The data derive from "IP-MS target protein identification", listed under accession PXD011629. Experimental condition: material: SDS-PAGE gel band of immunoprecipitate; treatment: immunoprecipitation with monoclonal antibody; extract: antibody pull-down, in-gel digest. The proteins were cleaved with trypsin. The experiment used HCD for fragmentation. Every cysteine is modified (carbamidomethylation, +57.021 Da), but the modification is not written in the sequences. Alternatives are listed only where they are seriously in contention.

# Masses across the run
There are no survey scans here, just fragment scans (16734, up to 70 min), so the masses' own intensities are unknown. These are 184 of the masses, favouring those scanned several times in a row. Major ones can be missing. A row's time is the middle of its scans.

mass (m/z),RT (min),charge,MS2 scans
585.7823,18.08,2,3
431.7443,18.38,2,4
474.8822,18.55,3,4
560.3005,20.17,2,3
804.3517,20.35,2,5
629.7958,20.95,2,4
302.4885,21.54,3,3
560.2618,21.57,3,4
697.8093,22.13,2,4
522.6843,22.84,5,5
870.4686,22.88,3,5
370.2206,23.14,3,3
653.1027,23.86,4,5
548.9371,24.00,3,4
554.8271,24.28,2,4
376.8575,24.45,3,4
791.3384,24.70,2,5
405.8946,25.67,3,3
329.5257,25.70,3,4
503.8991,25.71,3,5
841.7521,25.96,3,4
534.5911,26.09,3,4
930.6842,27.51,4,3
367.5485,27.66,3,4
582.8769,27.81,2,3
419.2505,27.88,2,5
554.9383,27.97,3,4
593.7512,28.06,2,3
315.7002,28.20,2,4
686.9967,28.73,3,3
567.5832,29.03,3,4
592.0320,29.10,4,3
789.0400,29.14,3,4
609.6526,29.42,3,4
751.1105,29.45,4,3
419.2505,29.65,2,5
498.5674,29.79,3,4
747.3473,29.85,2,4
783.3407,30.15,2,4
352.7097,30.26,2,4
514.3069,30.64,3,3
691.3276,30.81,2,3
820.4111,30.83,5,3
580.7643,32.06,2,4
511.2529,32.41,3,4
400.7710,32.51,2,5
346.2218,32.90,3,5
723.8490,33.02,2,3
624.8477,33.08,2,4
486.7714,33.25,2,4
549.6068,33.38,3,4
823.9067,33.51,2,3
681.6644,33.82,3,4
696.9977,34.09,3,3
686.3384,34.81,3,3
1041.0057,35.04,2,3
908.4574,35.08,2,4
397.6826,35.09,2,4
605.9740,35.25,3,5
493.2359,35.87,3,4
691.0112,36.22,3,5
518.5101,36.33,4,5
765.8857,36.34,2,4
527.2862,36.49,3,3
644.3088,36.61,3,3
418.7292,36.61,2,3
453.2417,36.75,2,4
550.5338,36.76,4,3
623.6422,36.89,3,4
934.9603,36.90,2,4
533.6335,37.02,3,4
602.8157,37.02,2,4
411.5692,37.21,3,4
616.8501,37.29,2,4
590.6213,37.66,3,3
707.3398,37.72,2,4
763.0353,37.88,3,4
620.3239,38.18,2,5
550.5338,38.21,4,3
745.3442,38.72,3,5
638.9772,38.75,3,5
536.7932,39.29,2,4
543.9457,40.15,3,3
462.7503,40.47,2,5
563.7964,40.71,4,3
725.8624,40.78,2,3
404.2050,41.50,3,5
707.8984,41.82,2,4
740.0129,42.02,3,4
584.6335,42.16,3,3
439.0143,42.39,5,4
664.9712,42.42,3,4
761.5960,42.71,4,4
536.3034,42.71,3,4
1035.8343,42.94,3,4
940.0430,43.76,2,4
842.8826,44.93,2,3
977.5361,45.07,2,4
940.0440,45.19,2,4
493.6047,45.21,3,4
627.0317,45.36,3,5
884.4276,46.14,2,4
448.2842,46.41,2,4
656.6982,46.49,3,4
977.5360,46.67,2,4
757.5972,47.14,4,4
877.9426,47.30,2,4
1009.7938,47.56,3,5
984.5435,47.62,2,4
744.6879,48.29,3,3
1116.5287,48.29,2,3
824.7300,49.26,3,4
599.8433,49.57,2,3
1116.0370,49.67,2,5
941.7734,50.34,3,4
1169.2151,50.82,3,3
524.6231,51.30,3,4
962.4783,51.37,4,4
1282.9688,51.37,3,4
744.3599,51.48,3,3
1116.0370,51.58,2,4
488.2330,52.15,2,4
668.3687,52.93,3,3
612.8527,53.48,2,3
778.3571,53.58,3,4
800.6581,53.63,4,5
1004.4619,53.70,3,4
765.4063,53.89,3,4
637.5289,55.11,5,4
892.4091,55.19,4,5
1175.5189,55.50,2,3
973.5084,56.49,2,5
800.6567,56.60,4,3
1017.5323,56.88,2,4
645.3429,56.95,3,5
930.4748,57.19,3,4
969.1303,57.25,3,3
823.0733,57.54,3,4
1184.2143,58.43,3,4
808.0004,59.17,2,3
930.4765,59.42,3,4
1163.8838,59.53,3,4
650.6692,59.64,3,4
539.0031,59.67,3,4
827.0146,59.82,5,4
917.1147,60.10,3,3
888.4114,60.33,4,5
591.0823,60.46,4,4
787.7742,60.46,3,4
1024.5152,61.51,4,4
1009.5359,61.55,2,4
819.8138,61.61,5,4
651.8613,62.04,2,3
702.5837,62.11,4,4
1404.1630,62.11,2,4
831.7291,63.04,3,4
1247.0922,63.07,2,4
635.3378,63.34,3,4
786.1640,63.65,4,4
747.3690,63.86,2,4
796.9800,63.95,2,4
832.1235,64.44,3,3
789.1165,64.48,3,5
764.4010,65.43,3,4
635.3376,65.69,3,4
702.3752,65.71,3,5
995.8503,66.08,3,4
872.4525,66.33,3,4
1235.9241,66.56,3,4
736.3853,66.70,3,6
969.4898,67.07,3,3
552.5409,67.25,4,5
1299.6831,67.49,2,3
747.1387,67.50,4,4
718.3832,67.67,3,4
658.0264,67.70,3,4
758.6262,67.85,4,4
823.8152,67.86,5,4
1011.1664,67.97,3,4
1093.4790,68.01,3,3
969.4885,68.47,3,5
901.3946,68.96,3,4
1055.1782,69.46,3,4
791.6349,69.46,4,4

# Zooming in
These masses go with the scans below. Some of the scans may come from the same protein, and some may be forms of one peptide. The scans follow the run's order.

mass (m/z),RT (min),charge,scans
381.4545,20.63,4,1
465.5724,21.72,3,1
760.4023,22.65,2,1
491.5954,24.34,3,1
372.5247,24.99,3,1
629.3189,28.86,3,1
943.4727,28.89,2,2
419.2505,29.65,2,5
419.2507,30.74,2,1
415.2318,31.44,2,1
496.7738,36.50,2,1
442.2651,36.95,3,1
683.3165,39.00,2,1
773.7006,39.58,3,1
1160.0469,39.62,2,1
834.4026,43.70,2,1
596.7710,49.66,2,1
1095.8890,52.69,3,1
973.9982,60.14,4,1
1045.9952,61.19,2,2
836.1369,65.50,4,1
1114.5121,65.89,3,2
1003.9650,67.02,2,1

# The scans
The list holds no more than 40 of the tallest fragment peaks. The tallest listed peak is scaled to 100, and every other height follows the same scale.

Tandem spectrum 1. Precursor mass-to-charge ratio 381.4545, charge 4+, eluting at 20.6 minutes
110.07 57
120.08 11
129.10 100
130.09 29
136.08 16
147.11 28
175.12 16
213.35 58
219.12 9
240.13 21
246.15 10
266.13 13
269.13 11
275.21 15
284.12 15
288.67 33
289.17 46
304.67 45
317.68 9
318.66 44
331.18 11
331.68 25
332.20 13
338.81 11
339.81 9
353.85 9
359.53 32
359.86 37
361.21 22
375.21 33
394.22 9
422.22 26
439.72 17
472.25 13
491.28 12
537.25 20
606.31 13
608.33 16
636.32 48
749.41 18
Matches:
#1 HRENVIPADSEKK [high, 99%]
Source protein: Serine/threonine-protein kinase/endoribonuclease IRE1 (ERN1, O75460, Homo sapiens)
Peak identities:
110.07 57 imm H
120.08 11 ?
129.10 100 y1-H2O
130.09 29 y1-NH3
136.08 16 ?
147.11 28 y1
175.12 16 ?
213.35 58 ?
219.12 9 ?
240.13 21 ?
246.15 10 y4++
266.13 13 ?
269.13 11 b4++
275.21 15 y2
284.12 15 internal PAD
288.67 33 ?
289.17 46 ?
304.67 45 ?
317.68 9 ?
318.66 44 b5++
331.18 11 ?
331.68 25 ?
332.20 13 ?
338.81 11 ?
339.81 9 ?
353.85 9 ?
359.53 32 ?
359.86 37 ?
361.21 22 ?
375.21 33 b6++
394.22 9 ?
422.22 26 ?
439.72 17 ?
472.25 13 ?
491.28 12 y4
537.25 20 b4
606.31 13 y5
608.33 16 a5
636.32 48 b5
749.41 18 b6

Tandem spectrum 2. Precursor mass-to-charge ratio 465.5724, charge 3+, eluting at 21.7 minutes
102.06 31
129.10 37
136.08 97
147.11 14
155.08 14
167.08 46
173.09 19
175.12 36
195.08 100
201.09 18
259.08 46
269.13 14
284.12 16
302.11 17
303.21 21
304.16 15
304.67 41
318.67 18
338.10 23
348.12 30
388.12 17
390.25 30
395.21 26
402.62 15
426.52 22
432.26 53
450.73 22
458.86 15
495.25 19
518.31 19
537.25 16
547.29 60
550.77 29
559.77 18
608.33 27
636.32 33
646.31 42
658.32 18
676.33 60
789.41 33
Relative to scan 1, the neutral mass is about 128.09 Da lighter. Shared peaks include scan 1's b4, b4++, b5, b5++ and y1.
Matches:
#1 HRENVIPADSEK [fairly high, 90%]
Source protein: Serine/threonine-protein kinase/endoribonuclease IRE1 (ERN1, O75460, Homo sapiens)
Peak identities:
102.06 31 imm E
129.10 37 y1-H2O
136.08 97 ?
147.11 14 y1
155.08 14 ?
167.08 46 ?
173.09 19 y3-H2O++
175.12 36 ?
195.08 100 ?
201.09 18 ?
259.08 46 ?
269.13 14 b4++
284.12 16 ?
302.11 17 ?
303.21 21 ?
304.16 15 ?
304.67 41 ?
318.67 18 b5++
338.10 23 ?
348.12 30 ?
388.12 17 ?
390.25 30 ?
395.21 26 ?
402.62 15 ?
426.52 22 ?
432.26 53 ?
450.73 22 ?
458.86 15 ?
495.25 19 ?
518.31 19 ?
537.25 16 b4
547.29 60 ?
550.77 29 ?
559.77 18 ?
608.33 27 a5
636.32 33 b5
646.31 42 y6
658.32 18 ?
676.33 60 ?
789.41 33 ?
Likely also present: EM[Oxidation]EAELEDERK (3+), giving y2 303.21, y3 432.26, y4 547.29, y5 676.33, y6 789.41

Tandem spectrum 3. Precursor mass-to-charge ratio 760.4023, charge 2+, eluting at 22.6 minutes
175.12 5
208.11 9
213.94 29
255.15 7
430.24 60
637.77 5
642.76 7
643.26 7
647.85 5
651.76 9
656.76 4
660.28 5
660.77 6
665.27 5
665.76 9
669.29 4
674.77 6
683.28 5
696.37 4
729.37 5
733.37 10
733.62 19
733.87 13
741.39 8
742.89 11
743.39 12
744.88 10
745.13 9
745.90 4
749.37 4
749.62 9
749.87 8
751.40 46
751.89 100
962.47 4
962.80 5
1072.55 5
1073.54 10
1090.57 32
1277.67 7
Matches:
#1 QPPTAAGRPVDASPR [fairly high, 90%]
Source protein: Cytoplasmic dynein 1 light intermediate chain 1 (DYNC1LI1, Q9Y6G9, Homo sapiens)
Peak identities:
175.12 5 y1
208.11 9 b2-H2O
213.94 29 ?
255.15 7 y2-NH3
430.24 60 y4
637.77 5 ?
642.76 7 ?
643.26 7 ?
647.85 5 y13++
651.76 9 ?
656.76 4 ?
660.28 5 ?
660.77 6 ?
665.27 5 ?
665.76 9 ?
669.29 4 ?
674.77 6 ?
683.28 5 ?
696.37 4 y14++
729.37 5 ?
733.37 10 ?
733.62 19 ?
733.87 13 ?
741.39 8 y7
742.89 11 ?
743.39 12 ?
744.88 10 ?
745.13 9 ?
745.90 4 ?
749.37 4 ?
749.62 9 ?
749.87 8 ?
751.40 46 p-H2O++
751.89 100 p-NH3++
962.47 4 ?
962.80 5 ?
1072.55 5 b11-H2O
1073.54 10 b11-NH3
1090.57 32 b11
1277.67 7 y13-NH3

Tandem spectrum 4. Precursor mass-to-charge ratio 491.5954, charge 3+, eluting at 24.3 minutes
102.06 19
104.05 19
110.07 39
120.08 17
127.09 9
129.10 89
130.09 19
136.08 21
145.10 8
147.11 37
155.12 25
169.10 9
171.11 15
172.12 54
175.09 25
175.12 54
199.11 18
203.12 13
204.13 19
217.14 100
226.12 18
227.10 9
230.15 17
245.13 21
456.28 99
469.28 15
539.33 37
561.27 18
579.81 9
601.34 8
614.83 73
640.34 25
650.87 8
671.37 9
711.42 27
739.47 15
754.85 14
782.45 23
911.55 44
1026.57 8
Matches:
#1 MIAMDPQKRPSAK [fairly high, 90%]
Source protein: Serine/threonine-protein kinase/endoribonuclease IRE1 (ERN1, O75460, Homo sapiens)
Peak identities:
102.06 19 ?
104.05 19 imm M
110.07 39 ?
120.08 17 ?
127.09 9 ?
129.10 89 y1-H2O
130.09 19 y1-NH3
136.08 21 ?
145.10 8 ?
147.11 37 y1
155.12 25 ?
169.10 9 ?
171.11 15 ?
172.12 54 ?
175.09 25 ?
175.12 54 ?
199.11 18 ?
203.12 13 ?
204.13 19 ?
217.14 100 a2
226.12 18 ?
227.10 9 ?
230.15 17 ?
245.13 21 b2
456.28 99 y8++
469.28 15 ?
539.33 37 ?
561.27 18 ?
579.81 9 ?
601.34 8 ?
614.83 73 y11++
640.34 25 ?
650.87 8 ?
671.37 9 y12++
711.42 27 ?
739.47 15 ?
754.85 14 ?
782.45 23 ?
911.55 44 y8
1026.57 8 y9

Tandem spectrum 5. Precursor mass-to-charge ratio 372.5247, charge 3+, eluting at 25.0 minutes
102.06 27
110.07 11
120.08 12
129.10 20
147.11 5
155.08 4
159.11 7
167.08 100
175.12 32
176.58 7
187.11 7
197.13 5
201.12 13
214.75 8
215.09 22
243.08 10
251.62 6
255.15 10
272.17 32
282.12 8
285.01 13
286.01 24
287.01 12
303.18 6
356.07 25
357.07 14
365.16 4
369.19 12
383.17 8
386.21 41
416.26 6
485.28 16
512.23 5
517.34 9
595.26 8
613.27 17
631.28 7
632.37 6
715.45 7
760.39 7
Matches:
#1 SGHTFTVNPR [high, 99%]
Source protein: Phostensin (PPP1R18, Q6NYC8, Homo sapiens)
Peak identities:
102.06 27 ?
110.07 11 imm H
120.08 12 imm F
129.10 20 ?
147.11 5 ?
155.08 4 ?
159.11 7 ?
167.08 100 ?
175.12 32 y1
176.58 7 ?
187.11 7 ?
197.13 5 ?
201.12 13 ?
214.75 8 ?
215.09 22 ?
243.08 10 ?
251.62 6 ?
255.15 10 y2-NH3
272.17 32 y2
282.12 8 b3
285.01 13 ?
286.01 24 ?
287.01 12 ?
303.18 6 ?
356.07 25 ?
357.07 14 ?
365.16 4 b4-H2O
369.19 12 y3-NH3
383.17 8 b4
386.21 41 y3
416.26 6 ?
485.28 16 y4
512.23 5 b5-H2O
517.34 9 ?
595.26 8 ?
613.27 17 b6-H2O
631.28 7 b6
632.37 6 ?
715.45 7 ?
760.39 7 ?

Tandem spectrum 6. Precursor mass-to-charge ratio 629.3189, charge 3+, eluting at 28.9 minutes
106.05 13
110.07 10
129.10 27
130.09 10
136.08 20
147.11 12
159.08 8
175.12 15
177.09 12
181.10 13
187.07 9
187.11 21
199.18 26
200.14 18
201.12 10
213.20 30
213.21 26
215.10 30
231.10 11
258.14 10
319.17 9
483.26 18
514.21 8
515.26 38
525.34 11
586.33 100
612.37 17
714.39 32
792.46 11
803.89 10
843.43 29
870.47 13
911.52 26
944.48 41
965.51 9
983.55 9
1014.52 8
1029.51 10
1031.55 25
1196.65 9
Matches:
#1 KPVTVSPTTPTSPTEGEAS [fairly high, 90%]
Source protein: Cytoplasmic dynein 1 light intermediate chain 1 (DYNC1LI1, Q9Y6G9, Homo sapiens)
Peak identities:
106.05 13 y1
110.07 10 ?
129.10 27 ?
130.09 10 ?
136.08 20 ?
147.11 12 ?
159.08 8 y2-H2O
175.12 15 ?
177.09 12 y2
181.10 13 ?
187.07 9 ?
187.11 21 ?
199.18 26 ?
200.14 18 ?
201.12 10 ?
213.20 30 ?
213.21 26 ?
215.10 30 ?
231.10 11 ?
258.14 10 ?
319.17 9 ?
483.26 18 ?
514.21 8 ?
515.26 38 ?
525.34 11 b5
586.33 100 ?
612.37 17 b6
714.39 32 ?
792.46 11 b8-H2O
803.89 10 ?
843.43 29 ?
870.47 13 ?
911.52 26 b9
944.48 41 ?
965.51 9 ?
983.55 9 ?
1014.52 8 ?
1029.51 10 ?
1031.55 25 ?
1196.65 9 b12

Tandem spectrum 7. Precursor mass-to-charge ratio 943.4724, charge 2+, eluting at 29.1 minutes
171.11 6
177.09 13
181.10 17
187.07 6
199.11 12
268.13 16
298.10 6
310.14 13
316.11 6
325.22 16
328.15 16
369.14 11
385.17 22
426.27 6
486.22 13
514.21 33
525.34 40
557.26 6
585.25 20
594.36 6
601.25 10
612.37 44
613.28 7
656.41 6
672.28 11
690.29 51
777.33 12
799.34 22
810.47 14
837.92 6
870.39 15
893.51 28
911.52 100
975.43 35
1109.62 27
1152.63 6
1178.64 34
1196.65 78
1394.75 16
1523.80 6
Same neutral mass as scan 6, at another charge and at about the same time. Shared peaks include scan 6's b5, b6, b9, b12 and y2.
Matches:
#1 KPVTVSPTTPTSPTEGEAS [high, 99%]
Source protein: Cytoplasmic dynein 1 light intermediate chain 1 (DYNC1LI1, Q9Y6G9, Homo sapiens)
Peak identities:
171.11 6 internal PT-CO
177.09 13 y2
181.10 17 internal PT-H2O
187.07 6 internal EG
199.11 12 internal PT
268.13 16 ?
298.10 6 internal EGE-H2O
310.14 13 internal PTE-H2O
316.11 6 internal EGE
325.22 16 b3
328.15 16 internal PTE
369.14 11 ?
385.17 22 internal PTEG
426.27 6 b4
486.22 13 ?
514.21 33 internal PTEGE
525.34 40 b5
557.26 6 ?
585.25 20 ?
594.36 6 b6-H2O
601.25 10 ?
612.37 44 b6
613.28 7 internal PTSPTE
656.41 6 ?
672.28 11 y7-H2O
690.29 51 y7
777.33 12 y8
799.34 22 ?
810.47 14 b8
837.92 6 ?
870.39 15 ?
893.51 28 b9-H2O
911.52 100 b9
975.43 35 y10
1109.62 27 b11
1152.63 6 ?
1178.64 34 b12-H2O
1196.65 78 b12
1394.75 16 b14
1523.80 6 b15

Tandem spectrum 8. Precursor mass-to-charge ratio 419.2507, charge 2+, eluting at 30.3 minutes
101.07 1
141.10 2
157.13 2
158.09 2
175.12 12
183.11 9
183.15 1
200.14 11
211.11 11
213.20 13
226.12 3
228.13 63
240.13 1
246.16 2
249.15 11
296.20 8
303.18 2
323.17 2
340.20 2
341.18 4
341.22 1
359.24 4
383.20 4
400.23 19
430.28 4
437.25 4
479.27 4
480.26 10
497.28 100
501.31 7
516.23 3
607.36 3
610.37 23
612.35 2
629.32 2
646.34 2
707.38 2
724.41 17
Matches:
#1 INIPPQR [fairly high, 90%]
Peak identities:
101.07 1 imm Q
141.10 2 ?
157.13 2 ?
158.09 2 y1-NH3
175.12 12 y1
183.11 9 ?
183.15 1 ?
200.14 11 a2
211.11 11 b2-NH3
213.20 13 ?
226.12 3 internal PQ
228.13 63 b2
240.13 1 ?
246.16 2 ?
249.15 11 y4++
296.20 8 ?
303.18 2 y2
323.17 2 internal PPQ
340.20 2 ?
341.18 4 ?
341.22 1 b3
359.24 4 ?
383.20 4 y3-NH3
400.23 19 y3
430.28 4 ?
437.25 4 ?
479.27 4 y4-H2O
480.26 10 y4-NH3
497.28 100 y4
501.31 7 ?
516.23 3 ?
607.36 3 ?
610.37 23 y5
612.35 2 ?
629.32 2 ?
646.34 2 ?
707.38 2 y6-NH3
724.41 17 y6
Likely also present: KEEELQAALAR (3+), giving y2 246.16, y3 359.24, y4 430.28, y5 501.31, b4 516.23, b5 629.32

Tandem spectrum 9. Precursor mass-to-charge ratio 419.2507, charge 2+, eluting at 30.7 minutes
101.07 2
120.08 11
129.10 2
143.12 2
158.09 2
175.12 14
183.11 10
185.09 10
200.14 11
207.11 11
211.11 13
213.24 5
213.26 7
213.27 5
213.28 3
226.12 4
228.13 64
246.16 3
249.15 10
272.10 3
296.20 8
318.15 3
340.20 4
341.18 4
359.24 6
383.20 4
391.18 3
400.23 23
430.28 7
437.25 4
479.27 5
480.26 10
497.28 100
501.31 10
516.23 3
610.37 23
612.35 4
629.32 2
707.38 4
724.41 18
The same precursor as scan 8 and at about the same time. The peaks in common include scan 8's b2, y1, y3, y4, y4++, y5 and y6.
Matches:
#1 INIPPQR [fairly high, 85%]
Peak identities:
101.07 2 imm Q
120.08 11 ?
129.10 2 ?
143.12 2 ?
158.09 2 y1-NH3
175.12 14 y1
183.11 10 ?
185.09 10 ?
200.14 11 a2
207.11 11 ?
211.11 13 b2-NH3
213.24 5 ?
213.26 7 ?
213.27 5 ?
213.28 3 ?
226.12 4 internal PQ
228.13 64 b2
246.16 3 ?
249.15 10 y4++
272.10 3 ?
296.20 8 ?
318.15 3 ?
340.20 4 ?
341.18 4 ?
359.24 6 ?
383.20 4 y3-NH3
391.18 3 ?
400.23 23 y3
430.28 7 ?
437.25 4 ?
479.27 5 y4-H2O
480.26 10 y4-NH3
497.28 100 y4
501.31 10 ?
516.23 3 ?
610.37 23 y5
612.35 4 ?
629.32 2 ?
707.38 4 y6-NH3
724.41 18 y6
Likely also present: KEEELQAALAR (3+), giving y2 246.16, y3 359.24, y4 430.28, y5 501.31, b4 516.23, b5 629.32

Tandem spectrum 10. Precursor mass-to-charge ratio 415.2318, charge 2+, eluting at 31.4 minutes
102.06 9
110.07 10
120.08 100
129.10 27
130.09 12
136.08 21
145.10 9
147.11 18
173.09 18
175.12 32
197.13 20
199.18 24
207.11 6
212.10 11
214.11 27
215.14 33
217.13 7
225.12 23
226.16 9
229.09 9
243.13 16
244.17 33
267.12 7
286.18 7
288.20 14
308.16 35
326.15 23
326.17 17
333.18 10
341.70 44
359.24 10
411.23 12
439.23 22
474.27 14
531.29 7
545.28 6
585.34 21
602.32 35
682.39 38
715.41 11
Matches:
#1 FPNNLPK [high, 98%]
Source protein: Serine/threonine-protein kinase/endoribonuclease IRE1 (ERN1, O75460, Homo sapiens)
Peak identities:
102.06 9 ?
110.07 10 ?
120.08 100 imm F
129.10 27 y1-H2O
130.09 12 y1-NH3
136.08 21 ?
145.10 9 ?
147.11 18 y1
173.09 18 ?
175.12 32 ?
197.13 20 ?
199.18 24 ?
207.11 6 ?
212.10 11 ?
214.11 27 ?
215.14 33 ?
217.13 7 a2
225.12 23 ?
226.16 9 y2-H2O
229.09 9 ?
243.13 16 ?
244.17 33 y2
267.12 7 ?
286.18 7 ?
288.20 14 ?
308.16 35 ?
326.15 23 internal PNN
326.17 17 ?
333.18 10 y6-NH3++
341.70 44 y6++
359.24 10 ?
411.23 12 ?
439.23 22 internal PNNL
474.27 14 ?
531.29 7 ?
545.28 6 ?
585.34 21 y5
602.32 35 ?
682.39 38 y6
715.41 11 ?

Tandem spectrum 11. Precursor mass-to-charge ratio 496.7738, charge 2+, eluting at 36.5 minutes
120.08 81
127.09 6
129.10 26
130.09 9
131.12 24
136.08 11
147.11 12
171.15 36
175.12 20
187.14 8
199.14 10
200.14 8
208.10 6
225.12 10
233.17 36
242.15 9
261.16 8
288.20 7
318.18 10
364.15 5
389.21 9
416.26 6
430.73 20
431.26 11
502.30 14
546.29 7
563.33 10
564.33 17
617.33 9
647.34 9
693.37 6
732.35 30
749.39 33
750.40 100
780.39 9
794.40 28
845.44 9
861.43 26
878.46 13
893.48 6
Matches:
#1 VVFTDLGNK [high, 99%]
Source protein: Dedicator of cytokinesis protein 2 (DOCK2, Q92608, Homo sapiens)
Peak identities:
120.08 81 imm F
127.09 6 ?
129.10 26 y1-H2O
130.09 9 y1-NH3
131.12 24 ?
136.08 11 ?
147.11 12 y1
171.15 36 a2
175.12 20 ?
187.14 8 ?
199.14 10 b2
200.14 8 ?
208.10 6 ?
225.12 10 ?
233.17 36 ?
242.15 9 ?
261.16 8 y2
288.20 7 ?
318.18 10 y3
364.15 5 internal FTD
389.21 9 ?
416.26 6 ?
430.73 20 ?
431.26 11 y4
502.30 14 ?
546.29 7 y5
563.33 10 ?
564.33 17 ?
617.33 9 ?
647.34 9 y6
693.37 6 ?
732.35 30 ?
749.39 33 ?
750.40 100 ?
780.39 9 ?
794.40 28 y7
845.44 9 ?
861.43 26 ?
878.46 13 ?
893.48 6 y8

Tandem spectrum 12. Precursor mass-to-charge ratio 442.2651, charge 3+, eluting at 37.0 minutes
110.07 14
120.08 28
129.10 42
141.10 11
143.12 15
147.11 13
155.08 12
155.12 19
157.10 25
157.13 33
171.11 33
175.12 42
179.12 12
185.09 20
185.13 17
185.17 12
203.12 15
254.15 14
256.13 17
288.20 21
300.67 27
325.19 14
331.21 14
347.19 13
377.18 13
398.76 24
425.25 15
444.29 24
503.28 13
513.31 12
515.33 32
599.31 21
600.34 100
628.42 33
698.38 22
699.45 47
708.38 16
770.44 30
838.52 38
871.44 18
Matches:
#1 VSWRAAPGLVLR [fairly high, 85%]
Source protein: Collagen alpha-1(XII) chain (col12a1a, A0AB32TBL0, Danio rerio)
Peak identities:
110.07 14 ?
120.08 28 ?
129.10 42 ?
141.10 11 ?
143.12 15 ?
147.11 13 ?
155.08 12 ?
155.12 19 ?
157.10 25 ?
157.13 33 ?
171.11 33 ?
175.12 42 y1
179.12 12 ?
185.09 20 ?
185.13 17 ?
185.17 12 ?
203.12 15 ?
254.15 14 ?
256.13 17 ?
288.20 21 y2
300.67 27 ?
325.19 14 ?
331.21 14 ?
347.19 13 ?
377.18 13 ?
398.76 24 y8++
425.25 15 ?
444.29 24 ?
503.28 13 ?
513.31 12 ?
515.33 32 ?
599.31 21 ?
600.34 100 ?
628.42 33 ?
698.38 22 ?
699.45 47 ?
708.38 16 ?
770.44 30 ?
838.52 38 ?
871.44 18 ?

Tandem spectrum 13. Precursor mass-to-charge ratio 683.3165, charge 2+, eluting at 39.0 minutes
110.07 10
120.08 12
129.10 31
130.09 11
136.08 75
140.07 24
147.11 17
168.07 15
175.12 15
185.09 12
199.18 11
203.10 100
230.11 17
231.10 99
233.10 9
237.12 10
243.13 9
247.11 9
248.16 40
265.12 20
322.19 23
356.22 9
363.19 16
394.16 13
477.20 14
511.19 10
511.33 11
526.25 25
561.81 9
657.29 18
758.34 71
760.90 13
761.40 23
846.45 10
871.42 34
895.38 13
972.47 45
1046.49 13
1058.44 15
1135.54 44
Matches:
#1 TEYTITMYDTK [high, 99%]
Source protein: Serine/threonine-protein kinase/endoribonuclease IRE1 (ERN1, O75460, Homo sapiens)
Peak identities:
110.07 10 ?
120.08 12 ?
129.10 31 y1-H2O
130.09 11 y1-NH3
136.08 75 imm Y
140.07 24 ?
147.11 17 y1
168.07 15 ?
175.12 15 ?
185.09 12 ?
199.18 11 ?
203.10 100 a2
230.11 17 ?
231.10 99 b2
233.10 9 internal TM
237.12 10 internal YT-CO
243.13 9 ?
247.11 9 internal YT-H2O
248.16 40 y2
265.12 20 internal YT
322.19 23 ?
356.22 9 ?
363.19 16 y3
394.16 13 b3
477.20 14 b4-H2O
511.19 10 internal TMYD
511.33 11 ?
526.25 25 y4
561.81 9 ?
657.29 18 y5
758.34 71 y6
760.90 13 ?
761.40 23 ?
846.45 10 ?
871.42 34 y7
895.38 13 ?
972.47 45 y8
1046.49 13 ?
1058.44 15 ?
1135.54 44 y9

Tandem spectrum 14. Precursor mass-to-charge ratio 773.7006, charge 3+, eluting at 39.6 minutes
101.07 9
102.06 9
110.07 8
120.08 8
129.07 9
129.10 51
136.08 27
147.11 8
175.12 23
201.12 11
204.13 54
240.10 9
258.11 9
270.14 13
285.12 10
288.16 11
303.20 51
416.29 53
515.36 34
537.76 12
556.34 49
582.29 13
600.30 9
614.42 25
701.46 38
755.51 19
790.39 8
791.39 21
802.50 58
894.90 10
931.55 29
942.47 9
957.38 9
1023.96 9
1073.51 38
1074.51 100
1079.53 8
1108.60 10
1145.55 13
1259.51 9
Matches:
#1 AGSSPSLEQDDGDEETSVVIVGK [high, 99%]
Source protein: Serine/threonine-protein kinase/endoribonuclease IRE1 (ERN1, O75460, Homo sapiens)
Peak identities:
101.07 9 a2
102.06 9 imm E
110.07 8 ?
120.08 8 ?
129.07 9 b2
129.10 51 y1-H2O
136.08 27 ?
147.11 8 y1
175.12 23 ?
201.12 11 internal SL
204.13 54 y2
240.10 9 internal EQ-H2O
258.11 9 internal EQ
270.14 13 internal TSV-H2O
285.12 10 b4-H2O
288.16 11 internal TSV
303.20 51 y3
416.29 53 y4
515.36 34 y5
537.76 12 ?
556.34 49 ?
582.29 13 b7-H2O
600.30 9 b7
614.42 25 y6
701.46 38 y7
755.51 19 ?
790.39 8 ?
791.39 21 ?
802.50 58 y8
894.90 10 ?
931.55 29 y9
942.47 9 ?
957.38 9 ?
1023.96 9 ?
1073.51 38 ?
1074.51 100 ?
1079.53 8 ?
1108.60 10 ?
1145.55 13 ?
1259.51 9 b13

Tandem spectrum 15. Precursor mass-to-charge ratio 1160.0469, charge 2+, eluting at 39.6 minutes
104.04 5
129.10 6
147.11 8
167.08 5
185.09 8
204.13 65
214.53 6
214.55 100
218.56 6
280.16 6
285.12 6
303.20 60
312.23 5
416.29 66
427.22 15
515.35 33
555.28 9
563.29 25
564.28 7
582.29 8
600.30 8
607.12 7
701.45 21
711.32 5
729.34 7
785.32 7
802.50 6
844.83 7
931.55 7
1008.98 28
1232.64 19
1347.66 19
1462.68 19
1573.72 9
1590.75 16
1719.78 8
The same neutral mass as scan 14, at another charge and at about the same time. The peaks in common include scan 14's y1, y2, y3, y4, y5, y7, y8 and y9.
Matches:
#1 AGSSPSLEQDDGDEETSVVIVGK [high, 99%]
Source protein: Serine/threonine-protein kinase/endoribonuclease IRE1 (ERN1, O75460, Homo sapiens)
Peak identities:
104.04 5 ?
129.10 6 y1-H2O
147.11 8 y1
167.08 5 internal SP-H2O
185.09 8 internal SP
204.13 65 y2
214.53 6 ?
214.55 100 ?
218.56 6 ?
280.16 6 ?
285.12 6 b4-H2O
303.20 60 y3
312.23 5 internal VVI
416.29 66 y4
427.22 15 internal PSLE
515.35 33 y5
555.28 9 internal PSLEQ
563.29 25 ?
564.28 7 ?
582.29 8 b7-H2O
600.30 8 b7
607.12 7 ?
701.45 21 y7
711.32 5 b8-H2O
729.34 7 b8
785.32 7 ?
802.50 6 y8
844.83 7 ?
931.55 7 y9
1008.98 28 y19++
1232.64 19 y12
1347.66 19 y13
1462.68 19 y14
1573.72 9 y15-NH3
1590.75 16 y15
1719.78 8 y16

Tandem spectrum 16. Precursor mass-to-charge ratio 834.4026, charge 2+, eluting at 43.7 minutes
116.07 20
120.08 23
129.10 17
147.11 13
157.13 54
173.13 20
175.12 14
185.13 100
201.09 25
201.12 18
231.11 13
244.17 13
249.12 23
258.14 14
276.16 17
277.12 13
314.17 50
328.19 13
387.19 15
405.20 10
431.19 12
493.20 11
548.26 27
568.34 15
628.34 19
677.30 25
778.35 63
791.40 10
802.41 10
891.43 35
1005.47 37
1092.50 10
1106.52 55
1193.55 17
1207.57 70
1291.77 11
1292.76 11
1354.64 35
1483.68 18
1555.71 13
Matches:
#1 LAEFKSDEIDCRGK [fairly high, 90%]
Source protein: Supervillin isoform X1 (svild, A0AC58GXG4, Danio rerio)
Peak identities:
116.07 20 ?
120.08 23 imm F
129.10 17 y1-H2O
147.11 13 y1
157.13 54 a2
173.13 20 ?
175.12 14 ?
185.13 100 b2
201.09 25 ?
201.12 18 ?
231.11 13 ?
244.17 13 ?
249.12 23 ?
258.14 14 ?
276.16 17 ?
277.12 13 ?
314.17 50 b3
328.19 13 ?
387.19 15 b7-H2O++
405.20 10 ?
431.19 12 ?
493.20 11 ?
548.26 27 ?
568.34 15 ?
628.34 19 ?
677.30 25 ?
778.35 63 ?
791.40 10 b7
802.41 10 ?
891.43 35 ?
1005.47 37 ?
1092.50 10 ?
1106.52 55 ?
1193.55 17 ?
1207.57 70 y10
1291.77 11 ?
1292.76 11 ?
1354.64 35 y11
1483.68 18 y12
1555.71 13 ?

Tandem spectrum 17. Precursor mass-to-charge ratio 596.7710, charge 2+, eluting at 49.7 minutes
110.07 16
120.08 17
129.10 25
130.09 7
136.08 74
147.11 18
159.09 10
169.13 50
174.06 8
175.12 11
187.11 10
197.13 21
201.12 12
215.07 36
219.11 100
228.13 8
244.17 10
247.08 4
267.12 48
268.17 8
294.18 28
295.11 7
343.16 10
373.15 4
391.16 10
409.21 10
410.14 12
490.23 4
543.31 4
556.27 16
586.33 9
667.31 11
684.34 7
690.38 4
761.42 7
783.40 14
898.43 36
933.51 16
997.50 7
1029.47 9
Matches:
#1 YMDVQFDFK [high, 99%]
Source protein: Unconventional myosin-Ic (MYO1C, O00159, Homo sapiens)
Peak identities:
110.07 16 ?
120.08 17 imm F
129.10 25 y1-H2O
130.09 7 y1-NH3
136.08 74 imm Y
147.11 18 y1
159.09 10 ?
169.13 50 ?
174.06 8 ?
175.12 11 ?
187.11 10 ?
197.13 21 ?
201.12 12 ?
215.07 36 ?
219.11 100 ?
228.13 8 internal VQ
244.17 10 ?
247.08 4 internal MD
267.12 48 a2
268.17 8 ?
294.18 28 y2
295.11 7 b2
343.16 10 internal DVQ
373.15 4 ?
391.16 10 internal QFD
409.21 10 y3
410.14 12 b3
490.23 4 internal DVQF
543.31 4 ?
556.27 16 y4
586.33 9 ?
667.31 11 y5-NH3
684.34 7 y5
690.38 4 ?
761.42 7 ?
783.40 14 y6
898.43 36 y7
933.51 16 ?
997.50 7 ?
1029.47 9 y8

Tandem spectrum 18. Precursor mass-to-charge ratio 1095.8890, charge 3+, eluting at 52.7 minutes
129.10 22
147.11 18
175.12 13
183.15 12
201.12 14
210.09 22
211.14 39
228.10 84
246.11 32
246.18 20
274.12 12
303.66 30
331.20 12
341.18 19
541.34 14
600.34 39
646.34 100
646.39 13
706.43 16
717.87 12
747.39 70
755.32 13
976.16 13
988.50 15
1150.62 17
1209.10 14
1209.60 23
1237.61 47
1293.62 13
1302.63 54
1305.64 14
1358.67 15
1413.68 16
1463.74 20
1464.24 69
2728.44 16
Matches:
#1 GSTLPLLEGPQTDGVTIGDKGECVITPSTDVK via the M+1 peak [fairly high, 90%]
Source protein: Serine/threonine-protein kinase/endoribonuclease IRE1 (ERN1, O75460, Homo sapiens)
Peak identities:
129.10 22 y1-H2O
147.11 18 y1
175.12 13 ?
183.15 12 internal LP-CO
201.12 14 internal VT
210.09 22 ?
211.14 39 internal LP
228.10 84 b3-H2O
246.11 32 b3
246.18 20 y2
274.12 12 ?
303.66 30 ?
331.20 12 ?
341.18 19 b4-H2O
541.34 14 ?
600.34 39 ?
646.34 100 y6
646.39 13 ?
706.43 16 ?
717.87 12 ?
747.39 70 y7
755.32 13 ?
976.16 13 ?
988.50 15 y19++
1150.62 17 ?
1209.10 14 y23++
1209.60 23 y23++ isotope
1237.61 47 y24++
1293.62 13 y25-NH3++
1302.63 54 ?
1305.64 14 y12
1358.67 15 y26++
1413.68 16 ?
1463.74 20 y28++
1464.24 69 y28++ isotope
2728.44 16 ?

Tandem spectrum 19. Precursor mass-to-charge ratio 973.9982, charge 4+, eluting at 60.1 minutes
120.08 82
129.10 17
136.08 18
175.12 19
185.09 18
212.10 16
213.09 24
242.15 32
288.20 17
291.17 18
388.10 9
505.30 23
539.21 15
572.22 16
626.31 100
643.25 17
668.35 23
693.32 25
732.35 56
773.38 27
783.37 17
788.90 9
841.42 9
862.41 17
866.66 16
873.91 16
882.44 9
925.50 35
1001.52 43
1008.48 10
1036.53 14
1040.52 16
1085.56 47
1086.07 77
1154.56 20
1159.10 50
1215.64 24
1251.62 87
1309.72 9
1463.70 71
Matches:
#1 WTLKEDPVLQVPTHVEEPAFLPDPNDGSLYTLGSK [fairly high, 90%]
Source protein: Serine/threonine-protein kinase/endoribonuclease IRE1 (ERN1, O75460, Homo sapiens)
Peak identities:
120.08 82 imm F
129.10 17 y1-H2O
136.08 18 imm Y
175.12 19 ?
185.09 18 internal DP-CO
212.10 16 internal PN
213.09 24 internal DP
242.15 32 internal LQ
288.20 17 ?
291.17 18 y3
388.10 9 ?
505.30 23 y5
539.21 15 internal PDPND
572.22 16 ?
626.31 100 y12++
643.25 17 ?
668.35 23 ?
693.32 25 internal PTHVEE
732.35 56 y14++
773.38 27 b6
783.37 17 ?
788.90 9 y15++
841.42 9 ?
862.41 17 ?
866.66 16 ?
873.91 16 ?
882.44 9 ?
925.50 35 y9
1001.52 43 b17++
1008.48 10 ?
1036.53 14 ?
1040.52 16 y10
1085.56 47 b19++
1086.07 77 b19++ isotope
1154.56 20 y11
1159.10 50 b20++
1215.64 24 b21++
1251.62 87 y12
1309.72 9 b11
1463.70 71 y14

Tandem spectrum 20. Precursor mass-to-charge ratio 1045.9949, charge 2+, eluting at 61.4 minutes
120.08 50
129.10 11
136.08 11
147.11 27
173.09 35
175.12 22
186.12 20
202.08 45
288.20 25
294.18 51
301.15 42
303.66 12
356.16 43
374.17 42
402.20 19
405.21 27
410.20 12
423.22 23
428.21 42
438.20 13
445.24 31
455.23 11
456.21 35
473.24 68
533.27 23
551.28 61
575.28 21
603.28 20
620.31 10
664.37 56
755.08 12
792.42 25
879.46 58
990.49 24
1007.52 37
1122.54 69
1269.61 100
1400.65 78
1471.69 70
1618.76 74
Matches:
#1 ATSNVFAMFDQSQIQEFK [high, 99%]
Source protein: Myosin regulatory light chain 12A (MYL12A, P19105, Homo sapiens) (or a close relative)
Peak identities:
120.08 50 imm F
129.10 11 y1-H2O
136.08 11 ?
147.11 27 y1
173.09 35 b2
175.12 22 ?
186.12 20 ?
202.08 45 internal SN
288.20 25 ?
294.18 51 y2
301.15 42 internal SNV
303.66 12 ?
356.16 43 b4-H2O
374.17 42 b4
402.20 19 internal TSNV
405.21 27 y3-H2O
410.20 12 ?
423.22 23 y3
428.21 42 ?
438.20 13 ?
445.24 31 a5
455.23 11 b5-H2O
456.21 35 b5-NH3
473.24 68 b5
533.27 23 y4-H2O
551.28 61 y4
575.28 21 ?
603.28 20 b6-NH3
620.31 10 b6
664.37 56 y5
755.08 12 ?
792.42 25 y6
879.46 58 y7
990.49 24 y8-NH3
1007.52 37 y8
1122.54 69 y9
1269.61 100 y10
1400.65 78 y11
1471.69 70 y12
1618.76 74 y13

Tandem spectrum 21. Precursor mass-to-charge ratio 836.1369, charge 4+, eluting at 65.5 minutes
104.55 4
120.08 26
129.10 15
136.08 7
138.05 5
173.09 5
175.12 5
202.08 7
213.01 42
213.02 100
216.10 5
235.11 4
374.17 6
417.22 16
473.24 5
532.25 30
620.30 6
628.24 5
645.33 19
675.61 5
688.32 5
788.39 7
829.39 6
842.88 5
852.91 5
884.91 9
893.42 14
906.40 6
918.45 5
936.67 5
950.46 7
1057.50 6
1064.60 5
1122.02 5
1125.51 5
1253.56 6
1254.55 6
Against scan 20, this peptide measures about 1250.54 Da heavier. The peaks in common include that scan's b2, b4, b5 and b6.
Matches:
#1 ATSNVFAM[Oxidation]FDQSQIQEFKEAFNM[Oxidation]IDQNR [fairly high, 90%]
Source protein: Myosin regulatory light chain 12A (MYL12A, P19105, Homo sapiens) (or a close relative)
Peak identities:
104.55 4 ?
120.08 26 imm F
129.10 15 ?
136.08 7 ?
138.05 5 ?
173.09 5 b2
175.12 5 y1
202.08 7 ?
213.01 42 ?
213.02 100 ?
216.10 5 ?
235.11 4 ?
374.17 6 b4
417.22 16 y3
473.24 5 b5
532.25 30 y4
620.30 6 b6
628.24 5 ?
645.33 19 y5
675.61 5 ?
688.32 5 ?
788.39 7 ?
829.39 6 y13++
842.88 5 ?
852.91 5 ?
884.91 9 y14-NH3++
893.42 14 y14++
906.40 6 y7
918.45 5 ?
936.67 5 ?
950.46 7 ?
1057.50 6 y17++
1064.60 5 ?
1122.02 5 ?
1125.51 5 ?
1253.56 6 y10
1254.55 6 y10 isotope

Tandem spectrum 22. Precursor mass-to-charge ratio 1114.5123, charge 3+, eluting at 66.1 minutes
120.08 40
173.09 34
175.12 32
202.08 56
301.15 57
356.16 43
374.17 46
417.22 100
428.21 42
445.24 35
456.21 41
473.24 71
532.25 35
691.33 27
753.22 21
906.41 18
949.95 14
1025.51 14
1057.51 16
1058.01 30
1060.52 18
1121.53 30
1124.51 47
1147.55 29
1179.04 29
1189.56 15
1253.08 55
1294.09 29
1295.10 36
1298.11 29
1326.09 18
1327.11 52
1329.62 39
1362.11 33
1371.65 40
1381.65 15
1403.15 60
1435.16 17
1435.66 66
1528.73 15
Same neutral mass as scan 21, in a different charge state. The peaks in common include scan 21's b2, b4, b5, y1, y3, y4, y7 and y17++.
Matches:
#1 ATSNVFAM[Oxidation]FDQSQIQEFKEAFNM[Oxidation]IDQNR [high, 99%]
Source protein: Myosin regulatory light chain 12A (MYL12A, P19105, Homo sapiens) (or a close relative)
Peak identities:
120.08 40 imm F
173.09 34 b2
175.12 32 y1
202.08 56 internal SN
301.15 57 internal SNV
356.16 43 b4-H2O
374.17 46 b4
417.22 100 y3
428.21 42 ?
445.24 35 a5
456.21 41 b5-NH3
473.24 71 b5
532.25 35 y4
691.33 27 b7
753.22 21 ?
906.41 18 y7
949.95 14 y15++
1025.51 14 ?
1057.51 16 y17++
1058.01 30 y17++ isotope
1060.52 18 y9-CH4SO
1121.53 30 y18++
1124.51 47 y9
1147.55 29 ?
1179.04 29 y19++
1189.56 15 y10-CH4SO
1253.08 55 ?
1294.09 29 y21-CH4SO++
1295.10 36 ?
1298.11 29 ?
1326.09 18 y21++
1327.11 52 ?
1329.62 39 ?
1362.11 33 ?
1371.65 40 ?
1381.65 15 y11
1403.15 60 ?
1435.16 17 ?
1435.66 66 ?
1528.73 15 y12

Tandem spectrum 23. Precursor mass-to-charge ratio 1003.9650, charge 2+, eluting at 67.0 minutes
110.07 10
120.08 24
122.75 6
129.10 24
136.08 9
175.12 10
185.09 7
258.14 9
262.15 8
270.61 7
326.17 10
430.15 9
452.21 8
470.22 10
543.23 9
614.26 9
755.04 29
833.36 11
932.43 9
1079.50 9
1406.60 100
Matches:
#1 ETLGSLPDDFVCYFTSR [fairly high, 90%]
Source protein: Serine/threonine-protein kinase/endoribonuclease IRE1 (ERN1, O75460, Homo sapiens)
Peak identities:
110.07 10 ?
120.08 24 imm F
122.75 6 ?
129.10 24 ?
136.08 9 imm Y
175.12 10 y1
185.09 7 ?
258.14 9 internal LGS
262.15 8 y2
270.61 7 ?
326.17 10 b3-H2O
430.15 9 ?
452.21 8 ?
470.22 10 b5-H2O
543.23 9 ?
614.26 9 ?
755.04 29 ?
833.36 11 y6
932.43 9 y7
1079.50 9 y8
1406.60 100 y11

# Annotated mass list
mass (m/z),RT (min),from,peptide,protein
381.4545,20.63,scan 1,HRENVIPADSEKK,ERN1
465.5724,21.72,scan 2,HRENVIPADSEK,ERN1
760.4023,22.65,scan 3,QPPTAAGRPVDASPR,DYNC1LI1
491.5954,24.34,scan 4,MIAMDPQKRPSAK,ERN1
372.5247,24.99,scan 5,SGHTFTVNPR,PPP1R18
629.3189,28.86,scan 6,KPVTVSPTTPTSPTEGEAS,DYNC1LI1
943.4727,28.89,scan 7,KPVTVSPTTPTSPTEGEAS,DYNC1LI1
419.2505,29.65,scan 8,INIPPQR,-
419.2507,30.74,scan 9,INIPPQR,-
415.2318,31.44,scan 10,FPNNLPK,ERN1
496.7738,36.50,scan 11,VVFTDLGNK,DOCK2
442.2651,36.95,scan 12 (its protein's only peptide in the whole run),VSWRAAPGLVLR,col12a1a (rests on one peptide)
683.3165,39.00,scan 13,TEYTITMYDTK,ERN1
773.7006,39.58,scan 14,AGSSPSLEQDDGDEETSVVIVGK,ERN1
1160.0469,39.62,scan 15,AGSSPSLEQDDGDEETSVVIVGK,ERN1
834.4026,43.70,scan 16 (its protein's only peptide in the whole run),LAEFKSDEIDCRGK,svild (rests on one peptide)
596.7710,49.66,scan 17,YMDVQFDFK,MYO1C
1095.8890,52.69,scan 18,GSTLPLLEGPQTDGVTIGDKGECVITPSTDVK via the M+1 peak,ERN1
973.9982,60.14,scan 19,WTLKEDPVLQVPTHVEEPAFLPDPNDGSLYTLGSK,ERN1
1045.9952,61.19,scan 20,ATSNVFAMFDQSQIQEFK,MYL12A (or a close relative)
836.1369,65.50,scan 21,ATSNVFAM[Oxidation]FDQSQIQEFKEAFNM[Oxidation]IDQNR,MYL12A (or a close relative)
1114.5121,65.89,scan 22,ATSNVFAM[Oxidation]FDQSQIQEFKEAFNM[Oxidation]IDQNR,MYL12A (or a close relative)
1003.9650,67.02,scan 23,ETLGSLPDDFVCYFTSR,ERN1

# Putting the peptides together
- Scans 1, 2, 4, 10, 13, 14, 15, 18, 19 and 23: 9 peptides of Serine/threonine-protein kinase/endoribonuclease IRE1 (ERN1, O75460, Homo sapiens). These scans cover residues 54-88, 159-169, 310-341, 379-398, 546-568, 812-824 and 920-936 of its 977 residues.
- Scans 3, 6 and 7: 2 peptides of Cytoplasmic dynein 1 light intermediate chain 1 (DYNC1LI1, Q9Y6G9, Homo sapiens). These scans cover residues 386-400 and 505-523 of its 523 residues.
- Scans 20, 21 and 22: 2 peptides of Myosin regulatory light chain 12A (MYL12A, P19105, Homo sapiens). These scans cover residues 17-44 of its 171 residues. Each could also come from a close relative.